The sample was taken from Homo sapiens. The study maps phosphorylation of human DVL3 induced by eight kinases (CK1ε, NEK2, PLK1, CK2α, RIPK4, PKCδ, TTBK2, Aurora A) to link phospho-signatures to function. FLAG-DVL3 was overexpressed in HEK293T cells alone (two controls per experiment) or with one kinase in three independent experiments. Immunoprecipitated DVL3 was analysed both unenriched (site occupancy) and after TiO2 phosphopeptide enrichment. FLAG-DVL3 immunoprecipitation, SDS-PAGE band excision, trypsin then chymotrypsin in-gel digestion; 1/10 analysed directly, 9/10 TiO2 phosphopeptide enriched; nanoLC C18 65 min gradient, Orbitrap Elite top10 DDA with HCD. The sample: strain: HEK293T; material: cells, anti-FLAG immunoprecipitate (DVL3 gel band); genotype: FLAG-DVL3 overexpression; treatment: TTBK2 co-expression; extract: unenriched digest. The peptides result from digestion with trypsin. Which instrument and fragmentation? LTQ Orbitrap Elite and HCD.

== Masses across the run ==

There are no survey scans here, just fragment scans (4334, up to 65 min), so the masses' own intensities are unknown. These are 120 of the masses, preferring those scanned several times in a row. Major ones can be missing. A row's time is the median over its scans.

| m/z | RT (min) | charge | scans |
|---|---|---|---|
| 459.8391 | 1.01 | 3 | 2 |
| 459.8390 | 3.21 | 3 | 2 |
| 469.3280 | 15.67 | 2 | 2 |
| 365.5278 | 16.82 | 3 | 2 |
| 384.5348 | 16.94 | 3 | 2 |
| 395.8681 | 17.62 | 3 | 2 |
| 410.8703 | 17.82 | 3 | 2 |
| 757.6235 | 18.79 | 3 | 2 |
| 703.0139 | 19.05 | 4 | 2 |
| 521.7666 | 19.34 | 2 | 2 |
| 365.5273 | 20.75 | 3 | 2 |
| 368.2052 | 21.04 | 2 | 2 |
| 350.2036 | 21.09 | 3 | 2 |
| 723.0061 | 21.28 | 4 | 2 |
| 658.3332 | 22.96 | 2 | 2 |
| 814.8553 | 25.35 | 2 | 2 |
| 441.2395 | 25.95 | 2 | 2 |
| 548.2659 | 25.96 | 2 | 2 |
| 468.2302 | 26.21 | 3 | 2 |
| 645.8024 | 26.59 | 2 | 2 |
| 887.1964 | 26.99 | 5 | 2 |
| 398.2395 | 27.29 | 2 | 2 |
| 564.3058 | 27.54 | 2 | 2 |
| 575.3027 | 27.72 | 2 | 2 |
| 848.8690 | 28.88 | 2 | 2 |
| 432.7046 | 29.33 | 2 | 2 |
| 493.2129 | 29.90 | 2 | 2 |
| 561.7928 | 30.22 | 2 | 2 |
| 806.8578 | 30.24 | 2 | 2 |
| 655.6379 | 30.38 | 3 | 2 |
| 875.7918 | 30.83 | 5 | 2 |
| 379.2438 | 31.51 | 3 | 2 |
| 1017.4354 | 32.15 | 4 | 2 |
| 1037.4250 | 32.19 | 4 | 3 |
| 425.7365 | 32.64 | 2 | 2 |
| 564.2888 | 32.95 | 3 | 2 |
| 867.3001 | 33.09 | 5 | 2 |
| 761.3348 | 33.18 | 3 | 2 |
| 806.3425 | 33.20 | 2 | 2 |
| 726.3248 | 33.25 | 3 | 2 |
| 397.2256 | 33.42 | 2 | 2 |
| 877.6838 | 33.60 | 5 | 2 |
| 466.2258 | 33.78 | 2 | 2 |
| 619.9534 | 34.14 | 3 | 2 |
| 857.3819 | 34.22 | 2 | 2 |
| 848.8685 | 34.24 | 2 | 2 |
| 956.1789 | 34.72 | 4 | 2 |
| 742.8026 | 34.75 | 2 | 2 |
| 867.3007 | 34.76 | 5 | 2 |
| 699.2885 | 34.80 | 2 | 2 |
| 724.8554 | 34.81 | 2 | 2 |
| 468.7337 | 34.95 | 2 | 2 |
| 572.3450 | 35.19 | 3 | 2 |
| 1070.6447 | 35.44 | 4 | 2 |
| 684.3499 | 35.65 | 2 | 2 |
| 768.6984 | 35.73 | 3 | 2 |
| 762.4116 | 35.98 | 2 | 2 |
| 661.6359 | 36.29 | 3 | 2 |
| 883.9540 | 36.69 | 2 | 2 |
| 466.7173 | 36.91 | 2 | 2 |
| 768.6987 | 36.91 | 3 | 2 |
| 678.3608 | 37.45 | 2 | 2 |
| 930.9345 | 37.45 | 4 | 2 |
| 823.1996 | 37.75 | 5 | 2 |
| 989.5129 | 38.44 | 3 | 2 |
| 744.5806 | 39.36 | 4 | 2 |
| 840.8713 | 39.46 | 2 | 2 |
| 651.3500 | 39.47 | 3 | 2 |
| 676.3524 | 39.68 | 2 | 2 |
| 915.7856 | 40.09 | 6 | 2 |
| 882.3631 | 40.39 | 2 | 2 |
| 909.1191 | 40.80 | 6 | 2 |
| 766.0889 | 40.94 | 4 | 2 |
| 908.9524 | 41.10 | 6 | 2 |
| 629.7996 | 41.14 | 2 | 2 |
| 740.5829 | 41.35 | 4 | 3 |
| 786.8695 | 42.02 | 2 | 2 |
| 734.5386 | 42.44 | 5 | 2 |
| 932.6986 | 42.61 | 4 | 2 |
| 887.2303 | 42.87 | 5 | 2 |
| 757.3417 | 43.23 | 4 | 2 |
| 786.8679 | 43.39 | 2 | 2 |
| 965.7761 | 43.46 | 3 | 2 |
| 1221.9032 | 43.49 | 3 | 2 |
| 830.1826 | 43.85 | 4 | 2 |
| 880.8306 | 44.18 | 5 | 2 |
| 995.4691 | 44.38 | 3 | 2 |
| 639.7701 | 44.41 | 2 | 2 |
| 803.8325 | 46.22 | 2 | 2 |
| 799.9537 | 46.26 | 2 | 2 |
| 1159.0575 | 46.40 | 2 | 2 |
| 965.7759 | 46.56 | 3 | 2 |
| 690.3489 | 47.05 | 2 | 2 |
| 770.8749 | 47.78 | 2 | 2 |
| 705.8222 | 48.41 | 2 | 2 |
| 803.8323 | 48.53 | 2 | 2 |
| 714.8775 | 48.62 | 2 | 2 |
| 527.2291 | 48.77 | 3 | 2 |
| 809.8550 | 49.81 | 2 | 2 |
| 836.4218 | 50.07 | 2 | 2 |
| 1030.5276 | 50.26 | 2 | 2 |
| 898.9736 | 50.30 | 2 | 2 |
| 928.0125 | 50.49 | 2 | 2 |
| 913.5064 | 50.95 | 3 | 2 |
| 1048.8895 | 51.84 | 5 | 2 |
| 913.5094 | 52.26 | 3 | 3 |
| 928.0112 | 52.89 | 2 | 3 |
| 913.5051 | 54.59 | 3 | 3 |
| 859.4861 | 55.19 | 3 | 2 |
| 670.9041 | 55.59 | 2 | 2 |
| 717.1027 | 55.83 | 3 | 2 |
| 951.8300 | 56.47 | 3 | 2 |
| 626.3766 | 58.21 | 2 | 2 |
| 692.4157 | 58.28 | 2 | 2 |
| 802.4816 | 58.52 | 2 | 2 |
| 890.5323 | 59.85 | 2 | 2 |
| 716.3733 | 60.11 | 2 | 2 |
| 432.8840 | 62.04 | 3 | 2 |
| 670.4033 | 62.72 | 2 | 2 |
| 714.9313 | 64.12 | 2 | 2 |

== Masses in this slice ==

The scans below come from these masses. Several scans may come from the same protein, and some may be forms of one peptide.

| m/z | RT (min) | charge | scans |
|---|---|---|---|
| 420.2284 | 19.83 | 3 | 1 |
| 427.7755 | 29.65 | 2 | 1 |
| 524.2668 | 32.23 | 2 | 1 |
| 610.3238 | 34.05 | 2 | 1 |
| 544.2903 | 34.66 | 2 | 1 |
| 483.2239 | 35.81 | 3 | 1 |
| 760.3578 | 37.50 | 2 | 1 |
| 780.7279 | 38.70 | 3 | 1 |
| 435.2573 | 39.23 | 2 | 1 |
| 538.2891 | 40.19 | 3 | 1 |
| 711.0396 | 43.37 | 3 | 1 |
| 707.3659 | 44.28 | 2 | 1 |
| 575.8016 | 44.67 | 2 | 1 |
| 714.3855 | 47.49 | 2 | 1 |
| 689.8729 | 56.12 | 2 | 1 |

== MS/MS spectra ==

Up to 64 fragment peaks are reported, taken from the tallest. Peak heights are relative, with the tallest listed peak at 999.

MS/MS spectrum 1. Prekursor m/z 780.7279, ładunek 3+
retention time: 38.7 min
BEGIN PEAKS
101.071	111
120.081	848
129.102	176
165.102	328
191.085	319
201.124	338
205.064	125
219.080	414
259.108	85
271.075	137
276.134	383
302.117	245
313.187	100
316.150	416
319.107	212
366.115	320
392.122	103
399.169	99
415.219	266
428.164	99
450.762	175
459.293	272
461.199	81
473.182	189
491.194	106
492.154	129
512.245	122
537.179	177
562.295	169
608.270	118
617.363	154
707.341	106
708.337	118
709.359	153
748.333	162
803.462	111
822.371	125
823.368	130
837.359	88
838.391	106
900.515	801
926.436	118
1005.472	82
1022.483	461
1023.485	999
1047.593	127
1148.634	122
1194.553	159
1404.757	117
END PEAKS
Likeliest peptide: FQYC[+125.0477]VAVGAQTFPSVSAPSKK (90%)
Identified fragments:
101.071  Q immonium
120.081  F immonium
129.102  y1-H2O
259.108  b2-NH3
276.134  b2
313.187  int(PSK)
399.169  int(C[+125.0477]VA)
450.762  y9^2+
459.293  y4
491.194  int(YC[+125.0477]V)
617.363  y6
803.462  y8
837.359  b6
900.515  y9
1047.593  y10
1148.634  y11
1404.757  y14

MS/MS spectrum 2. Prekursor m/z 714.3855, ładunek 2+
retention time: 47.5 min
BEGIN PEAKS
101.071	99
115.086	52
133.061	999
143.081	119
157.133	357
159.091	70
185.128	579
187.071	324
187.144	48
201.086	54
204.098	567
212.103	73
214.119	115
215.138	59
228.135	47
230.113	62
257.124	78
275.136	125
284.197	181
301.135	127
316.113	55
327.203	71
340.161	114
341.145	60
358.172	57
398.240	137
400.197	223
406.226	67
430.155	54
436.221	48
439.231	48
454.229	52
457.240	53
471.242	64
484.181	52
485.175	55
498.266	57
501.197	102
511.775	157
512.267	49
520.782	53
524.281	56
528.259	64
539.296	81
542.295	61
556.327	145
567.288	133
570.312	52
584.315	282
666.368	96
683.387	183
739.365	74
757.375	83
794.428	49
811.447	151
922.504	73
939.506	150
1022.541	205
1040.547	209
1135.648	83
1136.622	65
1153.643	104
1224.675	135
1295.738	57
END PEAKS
Likeliest peptide: ALVNWVQQTLAAN (99%)
Identified fragments:
101.071  Q immonium
115.086  int(AA-CO)
133.061  y1
143.081  int(AA)
157.133  a2
159.091  W immonium
185.128  b2
187.071  y2-NH3
187.144  int(TL-CO)
204.098  y2
212.103  int(QT-H2O)
214.119  int(VN)
215.138  int(TL)
228.135  int(VQ)
230.113  int(QT)
257.124  y3-H2O
275.136  y3
284.197  b3
327.203  int(LVN)
340.161  int(QQT-H2O)
358.172  int(QQT)
398.240  b4
400.197  int(VNW)
457.240  int(VQQT)
528.259  int(NWVQ)
556.327  a5
567.288  b5-NH3
584.315  b5
666.368  b6-NH3
683.387  b6
794.428  b7-NH3
811.447  b7
939.506  b8
1022.541  b9-H2O
1040.547  b9
1153.643  b10
1224.675  b11

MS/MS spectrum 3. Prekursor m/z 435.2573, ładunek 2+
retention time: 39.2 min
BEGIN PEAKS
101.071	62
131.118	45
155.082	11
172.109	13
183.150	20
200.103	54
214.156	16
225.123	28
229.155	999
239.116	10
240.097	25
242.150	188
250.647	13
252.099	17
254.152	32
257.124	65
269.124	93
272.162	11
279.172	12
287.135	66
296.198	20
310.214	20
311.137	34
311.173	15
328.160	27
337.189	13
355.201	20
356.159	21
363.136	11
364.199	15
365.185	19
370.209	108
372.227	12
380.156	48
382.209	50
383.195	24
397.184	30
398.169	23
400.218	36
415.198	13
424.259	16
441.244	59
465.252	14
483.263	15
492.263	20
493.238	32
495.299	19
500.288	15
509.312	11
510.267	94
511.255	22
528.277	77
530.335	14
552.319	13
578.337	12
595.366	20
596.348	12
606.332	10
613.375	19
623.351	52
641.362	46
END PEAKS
Likeliest peptide: LQQASLPL (95%)
Identified fragments:
101.071  Q immonium
172.109  int(QA-CO)
200.103  int(QA)
214.156  a2
225.123  b2-NH3
229.155  y2
242.150  b2
254.152  int(ASL-H2O)
257.124  int(QQ)
269.124  int(QAS-H2O)
272.162  int(ASL)
287.135  int(QAS)
328.160  int(QQA)
370.209  b3
400.218  int(QASL)
441.244  b4
510.267  b5-H2O
511.255  b5-NH3
528.277  b5
623.351  b6-H2O
641.362  b6

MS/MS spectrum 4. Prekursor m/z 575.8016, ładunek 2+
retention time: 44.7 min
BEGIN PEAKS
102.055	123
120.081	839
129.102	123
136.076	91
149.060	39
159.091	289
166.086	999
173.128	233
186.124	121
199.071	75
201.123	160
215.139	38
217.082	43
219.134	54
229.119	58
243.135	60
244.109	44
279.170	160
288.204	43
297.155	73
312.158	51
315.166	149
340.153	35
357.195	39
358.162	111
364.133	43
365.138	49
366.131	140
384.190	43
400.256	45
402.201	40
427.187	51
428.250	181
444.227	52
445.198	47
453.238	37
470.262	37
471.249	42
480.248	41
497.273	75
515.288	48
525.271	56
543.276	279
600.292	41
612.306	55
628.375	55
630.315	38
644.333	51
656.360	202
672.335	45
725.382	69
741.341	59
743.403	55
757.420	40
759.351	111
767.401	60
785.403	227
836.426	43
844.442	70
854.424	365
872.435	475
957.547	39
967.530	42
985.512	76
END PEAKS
Likeliest peptide: GKEIDLESIF (99%)
Identified fragments:
102.055  E immonium
120.081  F immonium
166.086  y1
173.128  int(SI-CO)
186.124  b2
199.071  int(ES-H2O)
201.123  int(SI)
215.139  int(EI-CO)
217.082  int(ES)
229.119  int(ID)
243.135  int(EI)
279.170  y2
297.155  b3-H2O
315.166  b3
340.153  int(EID-H2O)
358.162  int(EID)
400.256  a4
428.250  b4
525.271  b5-H2O
543.276  b5
656.360  b6
785.403  b7
844.442  a8
854.424  b8-H2O
872.435  b8
985.512  b9

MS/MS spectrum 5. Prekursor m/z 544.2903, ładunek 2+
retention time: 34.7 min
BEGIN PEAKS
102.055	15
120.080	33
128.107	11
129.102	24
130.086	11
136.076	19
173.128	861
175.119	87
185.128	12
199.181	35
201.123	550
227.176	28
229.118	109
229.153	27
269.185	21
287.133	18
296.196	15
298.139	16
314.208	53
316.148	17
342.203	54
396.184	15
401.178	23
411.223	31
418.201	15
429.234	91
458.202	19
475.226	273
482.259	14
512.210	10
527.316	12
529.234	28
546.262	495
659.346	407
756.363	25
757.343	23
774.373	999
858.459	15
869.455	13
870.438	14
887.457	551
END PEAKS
Likeliest peptide: SLIDLAGNER (99%)
Identified fragments:
102.055  E immonium
173.128  a2
175.119  y1
185.128  int(LA)
199.181  int(LI-CO)
201.123  b2
227.176  int(LI)
229.118  int(ID)
287.133  y2-NH3
296.196  b3-H2O
314.208  b3
342.203  int(LID)
401.178  y3-NH3
411.223  b4-H2O
418.201  y3
429.234  b4
458.202  y4-NH3
475.226  y4
529.234  y5-NH3
546.262  y5
659.346  y6
756.363  y7-H2O
757.343  y7-NH3
774.373  y7
870.438  y8-NH3
887.457  y8

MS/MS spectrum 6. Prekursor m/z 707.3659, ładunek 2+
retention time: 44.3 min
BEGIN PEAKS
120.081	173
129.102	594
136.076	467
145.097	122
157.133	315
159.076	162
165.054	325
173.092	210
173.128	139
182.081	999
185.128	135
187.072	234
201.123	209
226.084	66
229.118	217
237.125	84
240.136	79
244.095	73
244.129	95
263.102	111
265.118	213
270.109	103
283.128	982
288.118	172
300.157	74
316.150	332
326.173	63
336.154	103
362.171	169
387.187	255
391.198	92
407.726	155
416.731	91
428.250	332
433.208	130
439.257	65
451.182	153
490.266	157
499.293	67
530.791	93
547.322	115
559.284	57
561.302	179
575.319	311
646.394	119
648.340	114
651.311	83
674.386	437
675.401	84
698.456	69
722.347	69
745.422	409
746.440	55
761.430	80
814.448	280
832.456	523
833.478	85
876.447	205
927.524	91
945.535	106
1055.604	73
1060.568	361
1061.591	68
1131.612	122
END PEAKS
Likeliest peptide: ALKDFVASIDATY (99%)
Identified fragments:
120.081  F immonium
136.076  Y immonium
145.097  int(AT-CO)
157.133  a2
159.076  int(AS)
173.092  int(AT)
173.128  int(SI-CO)
182.081  y1
185.128  b2
187.072  int(DA)
201.123  int(SI)
229.118  int(ID)
244.129  int(KD)
263.102  int(DF)
265.118  y2-H2O
270.109  int(DAT-H2O)
283.128  y2
288.118  int(DAT)
300.157  int(IDA)
316.150  int(SID)
336.154  y3-H2O
362.171  int(DFV)
387.187  int(ASID)
391.198  int(KDF)
407.726  b8-H2O^2+
416.731  b8^2+
428.250  b4
433.208  int(DFVA)
451.182  y4-H2O
490.266  int(KDFV)
530.791  b10^2+
547.322  a5
575.319  b5
646.394  a6
674.386  b6
745.422  b7
814.448  b8-H2O
832.456  b8
927.524  b9-H2O
945.535  b9
1060.568  b10
1131.612  b11

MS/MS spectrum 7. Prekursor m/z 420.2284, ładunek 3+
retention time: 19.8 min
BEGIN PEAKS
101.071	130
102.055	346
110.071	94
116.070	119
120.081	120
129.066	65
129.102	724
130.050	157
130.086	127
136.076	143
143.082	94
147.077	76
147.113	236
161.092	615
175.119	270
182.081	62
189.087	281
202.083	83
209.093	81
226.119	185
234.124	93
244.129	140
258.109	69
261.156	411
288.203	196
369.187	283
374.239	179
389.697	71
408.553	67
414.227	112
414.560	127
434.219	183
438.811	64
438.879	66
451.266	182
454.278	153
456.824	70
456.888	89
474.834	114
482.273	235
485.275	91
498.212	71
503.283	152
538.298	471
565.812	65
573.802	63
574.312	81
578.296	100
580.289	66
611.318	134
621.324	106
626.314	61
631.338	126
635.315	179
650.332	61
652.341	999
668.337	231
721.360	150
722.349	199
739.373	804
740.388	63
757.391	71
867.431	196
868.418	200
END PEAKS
Likeliest peptide: QTRLEGAEINK (99%)
Identified fragments:
101.071  a1
102.055  E immonium
129.102  y1-H2O
130.086  y1-NH3
147.113  y1
244.129  y2-NH3
258.109  int(EGA)
261.156  y2
369.187  b3-NH3
374.239  y3
414.227  precursor-H2O^3+
414.560  precursor-H2O^3+ isotope
434.219  b8-H2O^2+
482.273  b4-NH3
485.275  y4-H2O
503.283  y4
565.812  y10^2+
611.318  b5-NH3
631.338  y6
668.337  b6-NH3
739.373  b7-NH3
867.431  b8-H2O
868.418  b8-NH3

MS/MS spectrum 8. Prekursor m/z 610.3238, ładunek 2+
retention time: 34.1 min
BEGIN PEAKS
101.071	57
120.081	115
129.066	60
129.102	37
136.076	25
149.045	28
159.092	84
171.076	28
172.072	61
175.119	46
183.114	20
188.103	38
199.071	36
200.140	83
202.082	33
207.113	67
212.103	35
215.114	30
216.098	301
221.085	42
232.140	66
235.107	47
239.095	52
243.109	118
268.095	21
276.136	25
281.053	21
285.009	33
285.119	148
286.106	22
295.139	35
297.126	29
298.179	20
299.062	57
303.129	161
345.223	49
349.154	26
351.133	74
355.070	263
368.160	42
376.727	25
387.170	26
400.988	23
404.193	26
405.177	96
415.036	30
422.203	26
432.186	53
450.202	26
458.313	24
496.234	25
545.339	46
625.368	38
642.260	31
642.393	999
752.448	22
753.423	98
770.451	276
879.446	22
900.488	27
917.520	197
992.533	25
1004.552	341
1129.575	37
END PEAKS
Likeliest peptide: TNSFQPSLLGR (99%)
Identified fragments:
101.071  Q immonium
120.081  F immonium
175.119  y1
188.103  a2
199.071  b2-NH3
202.082  int(NS)
207.113  int(SF-CO)
215.114  y2-NH3
216.098  b2
232.140  y2
235.107  int(SF)
276.136  int(FQ)
285.119  b3-H2O
286.106  b3-NH3
303.129  b3
345.223  y3
376.727  y7-H2O^2+
422.203  a4
432.186  b4-H2O
450.202  b4
458.313  y4
545.339  y5
625.368  y6-NH3
642.393  y6
753.423  y7-NH3
770.451  y7
900.488  y8-NH3
917.520  y8
1004.552  y9

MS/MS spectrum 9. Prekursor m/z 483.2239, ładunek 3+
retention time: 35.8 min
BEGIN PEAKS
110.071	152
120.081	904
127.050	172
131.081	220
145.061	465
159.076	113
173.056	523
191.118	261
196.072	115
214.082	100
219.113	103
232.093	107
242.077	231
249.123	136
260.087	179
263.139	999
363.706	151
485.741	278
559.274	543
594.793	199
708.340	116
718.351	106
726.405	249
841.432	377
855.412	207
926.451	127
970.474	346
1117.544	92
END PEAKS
Likeliest peptide: DGSAFEDGLRHPF (99%)
Identified fragments:
110.071  H immonium
120.081  F immonium
131.081  int(SA-CO)
145.061  a2
159.076  int(SA)
173.056  b2
191.118  int(AF-CO)
219.113  int(AF)
232.093  a3
242.077  b3-H2O
260.087  b3
263.139  y2
363.706  y6^2+
485.741  y8^2+
559.274  y9^2+
594.793  y10^2+
726.405  y6
841.432  y7
970.474  y8
1117.544  y9

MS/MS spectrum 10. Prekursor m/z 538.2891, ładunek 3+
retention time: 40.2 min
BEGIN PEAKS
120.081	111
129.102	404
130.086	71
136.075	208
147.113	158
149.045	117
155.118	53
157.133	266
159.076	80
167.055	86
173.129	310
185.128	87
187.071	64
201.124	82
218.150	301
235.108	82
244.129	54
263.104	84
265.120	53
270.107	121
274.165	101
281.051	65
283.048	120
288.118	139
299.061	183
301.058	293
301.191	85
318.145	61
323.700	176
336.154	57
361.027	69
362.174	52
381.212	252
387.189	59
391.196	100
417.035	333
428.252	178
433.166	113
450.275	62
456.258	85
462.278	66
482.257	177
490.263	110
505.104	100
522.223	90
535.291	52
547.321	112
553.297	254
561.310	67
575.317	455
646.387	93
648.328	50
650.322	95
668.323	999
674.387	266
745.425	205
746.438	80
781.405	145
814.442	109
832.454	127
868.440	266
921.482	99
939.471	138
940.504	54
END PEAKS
Compared with scan 6, this peptide measures about 199.13 Da heavier. Shared peaks include scan 6's b2, b4, b5, b6, b7 and b8. Moved by the same mass: scan 6's y1 to 381.212 (y3 here), y2 to 482.257 (y4 here).
Likeliest peptide: ALKDFVASIDATYAK (99%)
Identified fragments:
120.081  F immonium
129.102  y1-H2O
130.086  y1-NH3
136.075  Y immonium
147.113  y1
157.133  a2
159.076  int(AS)
185.128  b2
187.071  int(DA)
201.124  y2-NH3
218.150  y2
235.108  int(YA)
244.129  int(KD)
263.104  int(DF)
265.120  int(TY)
270.107  int(DAT-H2O)
288.118  int(DAT)
318.145  int(ATY-H2O)
336.154  int(ATY)
381.212  y3
387.189  int(ASID)
391.196  int(KDF)
428.252  b4
482.257  y4
490.263  int(KDFV)
535.291  y5-H2O
547.321  a5
553.297  y5
575.317  b5
646.387  a6
668.323  y6
674.387  b6
745.425  b7
781.405  y7
814.442  b8-H2O
832.454  b8
868.440  y8
939.471  y9

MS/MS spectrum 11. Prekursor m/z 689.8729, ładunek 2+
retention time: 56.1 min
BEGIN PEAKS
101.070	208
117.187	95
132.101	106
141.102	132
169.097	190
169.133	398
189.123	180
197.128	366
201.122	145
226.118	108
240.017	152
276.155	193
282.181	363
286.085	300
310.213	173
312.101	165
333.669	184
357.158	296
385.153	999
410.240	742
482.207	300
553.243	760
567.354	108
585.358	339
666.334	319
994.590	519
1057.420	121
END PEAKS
Likeliest peptide: C[+125.0477]GVPAIQPVLSGL (90%)
Identified fragments:
101.070  Q immonium
132.101  y1
141.102  int(PA-CO)
169.097  int(PA)
169.133  int(VP-CO)
189.123  y2
197.128  int(VP)
201.122  int(LS)
226.118  int(QP)
276.155  y3
282.181  int(PAI)
286.085  b2
310.213  int(PVL)
357.158  a3
385.153  b3
410.240  int(PAIQ)
482.207  b4
553.243  b5
567.354  y6-H2O
585.358  y6
666.334  b6
994.590  y10

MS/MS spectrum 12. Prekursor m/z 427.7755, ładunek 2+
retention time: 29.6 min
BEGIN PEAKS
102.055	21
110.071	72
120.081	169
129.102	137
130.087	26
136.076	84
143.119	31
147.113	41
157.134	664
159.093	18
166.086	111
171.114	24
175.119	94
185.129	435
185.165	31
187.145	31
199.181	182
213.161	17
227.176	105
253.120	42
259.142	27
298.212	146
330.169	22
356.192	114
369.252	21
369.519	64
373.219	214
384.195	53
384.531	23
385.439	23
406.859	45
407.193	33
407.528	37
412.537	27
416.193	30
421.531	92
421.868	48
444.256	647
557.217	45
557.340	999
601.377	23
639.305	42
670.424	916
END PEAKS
Likeliest peptide: AIILAPTR (98%)
Identified fragments:
157.134  a2
175.119  y1
185.129  b2
199.181  int(II-CO)
227.176  int(II)
259.142  y2-NH3
298.212  b3
356.192  y3-NH3
373.219  y3
444.256  y4
557.340  y5
670.424  y6

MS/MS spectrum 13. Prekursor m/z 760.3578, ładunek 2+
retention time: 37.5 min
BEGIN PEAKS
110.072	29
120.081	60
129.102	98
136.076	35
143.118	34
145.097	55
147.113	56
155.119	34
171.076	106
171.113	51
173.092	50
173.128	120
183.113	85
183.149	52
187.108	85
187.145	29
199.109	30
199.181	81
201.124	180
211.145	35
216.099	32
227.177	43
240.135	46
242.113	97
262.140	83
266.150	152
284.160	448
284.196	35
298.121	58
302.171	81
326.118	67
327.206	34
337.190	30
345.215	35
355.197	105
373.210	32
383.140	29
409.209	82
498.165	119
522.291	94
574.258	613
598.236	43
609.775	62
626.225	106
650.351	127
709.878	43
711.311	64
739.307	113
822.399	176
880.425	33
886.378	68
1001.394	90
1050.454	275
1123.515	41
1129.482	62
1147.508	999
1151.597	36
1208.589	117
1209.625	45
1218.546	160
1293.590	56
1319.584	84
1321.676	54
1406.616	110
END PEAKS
Likeliest peptide: ISTAPC[+125.0477]GDGALFDK (90%)
Identified fragments:
120.081  F immonium
129.102  y1-H2O
145.097  int(TA-CO)
147.113  y1
173.092  int(TA)
173.128  a2
183.113  b2-H2O
201.124  b2
262.140  y2
284.160  b3-H2O
298.121  int(PC[+125.0477]-CO)
302.171  b3
326.118  int(PC[+125.0477])
345.215  a4
355.197  b4-H2O
373.210  b4
383.140  int(PC[+125.0477]G)
409.209  y3
498.165  int(PC[+125.0477]GD)
522.291  y4
574.258  y10^2+
609.775  y11^2+
626.225  int(PC[+125.0477]GDGA)
650.351  y6
822.399  y8
1050.454  y9
1147.508  y10
1218.546  y11
1319.584  y12
1406.616  y13

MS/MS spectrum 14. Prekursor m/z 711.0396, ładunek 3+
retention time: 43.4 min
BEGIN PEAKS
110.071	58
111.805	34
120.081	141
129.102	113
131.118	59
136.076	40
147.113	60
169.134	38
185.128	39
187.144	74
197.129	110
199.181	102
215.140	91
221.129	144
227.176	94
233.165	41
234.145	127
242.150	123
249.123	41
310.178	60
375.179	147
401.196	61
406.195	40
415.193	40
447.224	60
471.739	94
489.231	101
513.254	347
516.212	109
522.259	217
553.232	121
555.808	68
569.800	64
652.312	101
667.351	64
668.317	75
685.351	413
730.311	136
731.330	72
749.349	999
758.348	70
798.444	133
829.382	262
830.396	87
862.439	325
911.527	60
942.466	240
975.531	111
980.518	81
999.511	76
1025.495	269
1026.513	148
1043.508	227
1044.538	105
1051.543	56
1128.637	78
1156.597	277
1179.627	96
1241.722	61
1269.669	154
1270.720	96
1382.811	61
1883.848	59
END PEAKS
Likeliest peptide: AGSNREDVLTLLLPVM[+15.9949]GDSK (99%)
Identified fragments:
129.102  y1-H2O
147.113  y1
169.134  int(PV-CO)
187.144  int(LT-CO)
197.129  int(PV)
199.181  int(LL-CO)
215.140  int(LT)
227.176  int(LL)
234.145  y2
375.179  y7^2+
406.195  y4
415.193  b8^2+
471.739  b9^2+
489.231  y5-CH4SO
513.254  b10-H2O^2+
516.212  int(PVM[+15.9949]GD)
522.259  b10^2+
553.232  y5
569.800  b11-H2O^2+
685.351  y7-CH4SO
730.311  b7
749.349  y7
829.382  b8
862.439  y8
911.527  y9-CH4SO
942.466  b9
1025.495  b10-H2O
1043.508  b10
1156.597  b11
1269.669  b12

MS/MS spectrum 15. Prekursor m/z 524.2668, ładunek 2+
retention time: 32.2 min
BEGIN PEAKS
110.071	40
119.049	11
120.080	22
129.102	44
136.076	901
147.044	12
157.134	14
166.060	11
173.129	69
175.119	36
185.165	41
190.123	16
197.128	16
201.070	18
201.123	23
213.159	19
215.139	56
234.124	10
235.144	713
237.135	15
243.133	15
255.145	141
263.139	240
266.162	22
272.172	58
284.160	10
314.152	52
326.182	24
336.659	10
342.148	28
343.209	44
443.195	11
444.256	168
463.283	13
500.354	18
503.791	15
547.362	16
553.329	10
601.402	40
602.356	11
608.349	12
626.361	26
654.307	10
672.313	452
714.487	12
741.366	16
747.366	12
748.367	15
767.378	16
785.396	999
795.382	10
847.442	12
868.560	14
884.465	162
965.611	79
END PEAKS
Likeliest peptide: YVLC[+125.0477]TAPR (90%)
Identified fragments:
136.076  Y immonium
175.119  y1
185.165  int(VL-CO)
213.159  int(VL)
235.144  a2
255.145  y2-NH3
263.139  b2
272.172  y2
314.152  int(LC[+125.0477]-CO)
326.182  y3-NH3
336.659  y5^2+
342.148  int(LC[+125.0477])
343.209  y3
443.195  int(LC[+125.0477]T)
444.256  y4
654.307  y5-H2O
672.313  y5
785.396  y6
884.465  y7

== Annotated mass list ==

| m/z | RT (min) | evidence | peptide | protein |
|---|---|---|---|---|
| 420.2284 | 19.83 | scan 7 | QTRLEGAEINK | KIF2A |
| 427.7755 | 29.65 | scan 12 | AIILAPTR | DDX23 (or a close relative) |
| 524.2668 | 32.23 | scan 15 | YVLC[+125.0477]TAPR | MCM3 |
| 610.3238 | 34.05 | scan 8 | TNSFQPSLLGR | ADAR |
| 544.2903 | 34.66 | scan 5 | SLIDLAGNER | KIF2A |
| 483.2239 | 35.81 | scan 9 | DGSAFEDGLRHPF | ADAR |
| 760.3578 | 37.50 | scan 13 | ISTAPC[+125.0477]GDGALFDK | ADAR |
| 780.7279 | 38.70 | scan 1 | FQYC[+125.0477]VAVGAQTFPSVSAPSKK | ADAR |
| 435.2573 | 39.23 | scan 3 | LQQASLPL | Chymotrypsinogen A (P00766) of Bos taurus, a contaminant |
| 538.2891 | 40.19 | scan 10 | ALKDFVASIDATYAK | MCM3 |
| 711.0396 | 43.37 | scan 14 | AGSNREDVLTLLLPVM[+15.9949]GDSK | PSMD2 |
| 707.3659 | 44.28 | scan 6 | ALKDFVASIDATY | MCM3 |
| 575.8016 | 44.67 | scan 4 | GKEIDLESIF | KIF2A |
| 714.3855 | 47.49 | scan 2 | ALVNWVQQTLAAN | Chymotrypsinogen A (P00766) of Bos taurus, a contaminant |
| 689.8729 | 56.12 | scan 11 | C[+125.0477]GVPAIQPVLSGL | Chymotrypsinogen A (P00766) of Bos taurus, a contaminant |

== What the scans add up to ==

- Scans 1, 8, 9 and 13: 4 peptides of Double-stranded RNA-specific adenosine deaminase (ADAR, P55265). These scans cover residues 646-666, 856-866, 961-974 and 1087-1099 of its 1226 residues.
- Scans 2, 3 and 11: 3 peptides of Chymotrypsinogen A (P00766, Bos taurus), a common contaminant. These scans cover residues 1-13, 155-162 and 233-245 of its 245 residues.
- Scans 4, 5 and 7: 3 peptides of Kinesin-like protein KIF2A (KIF2A, O00139). These scans cover residues 51-60, 454-463 and 473-483 of its 706 residues.
- Scans 6, 10 and 15: 3 peptides of DNA replication licensing factor MCM3 (MCM3, P25205). These scans cover residues 79-93 and 357-364 of its 808 residues.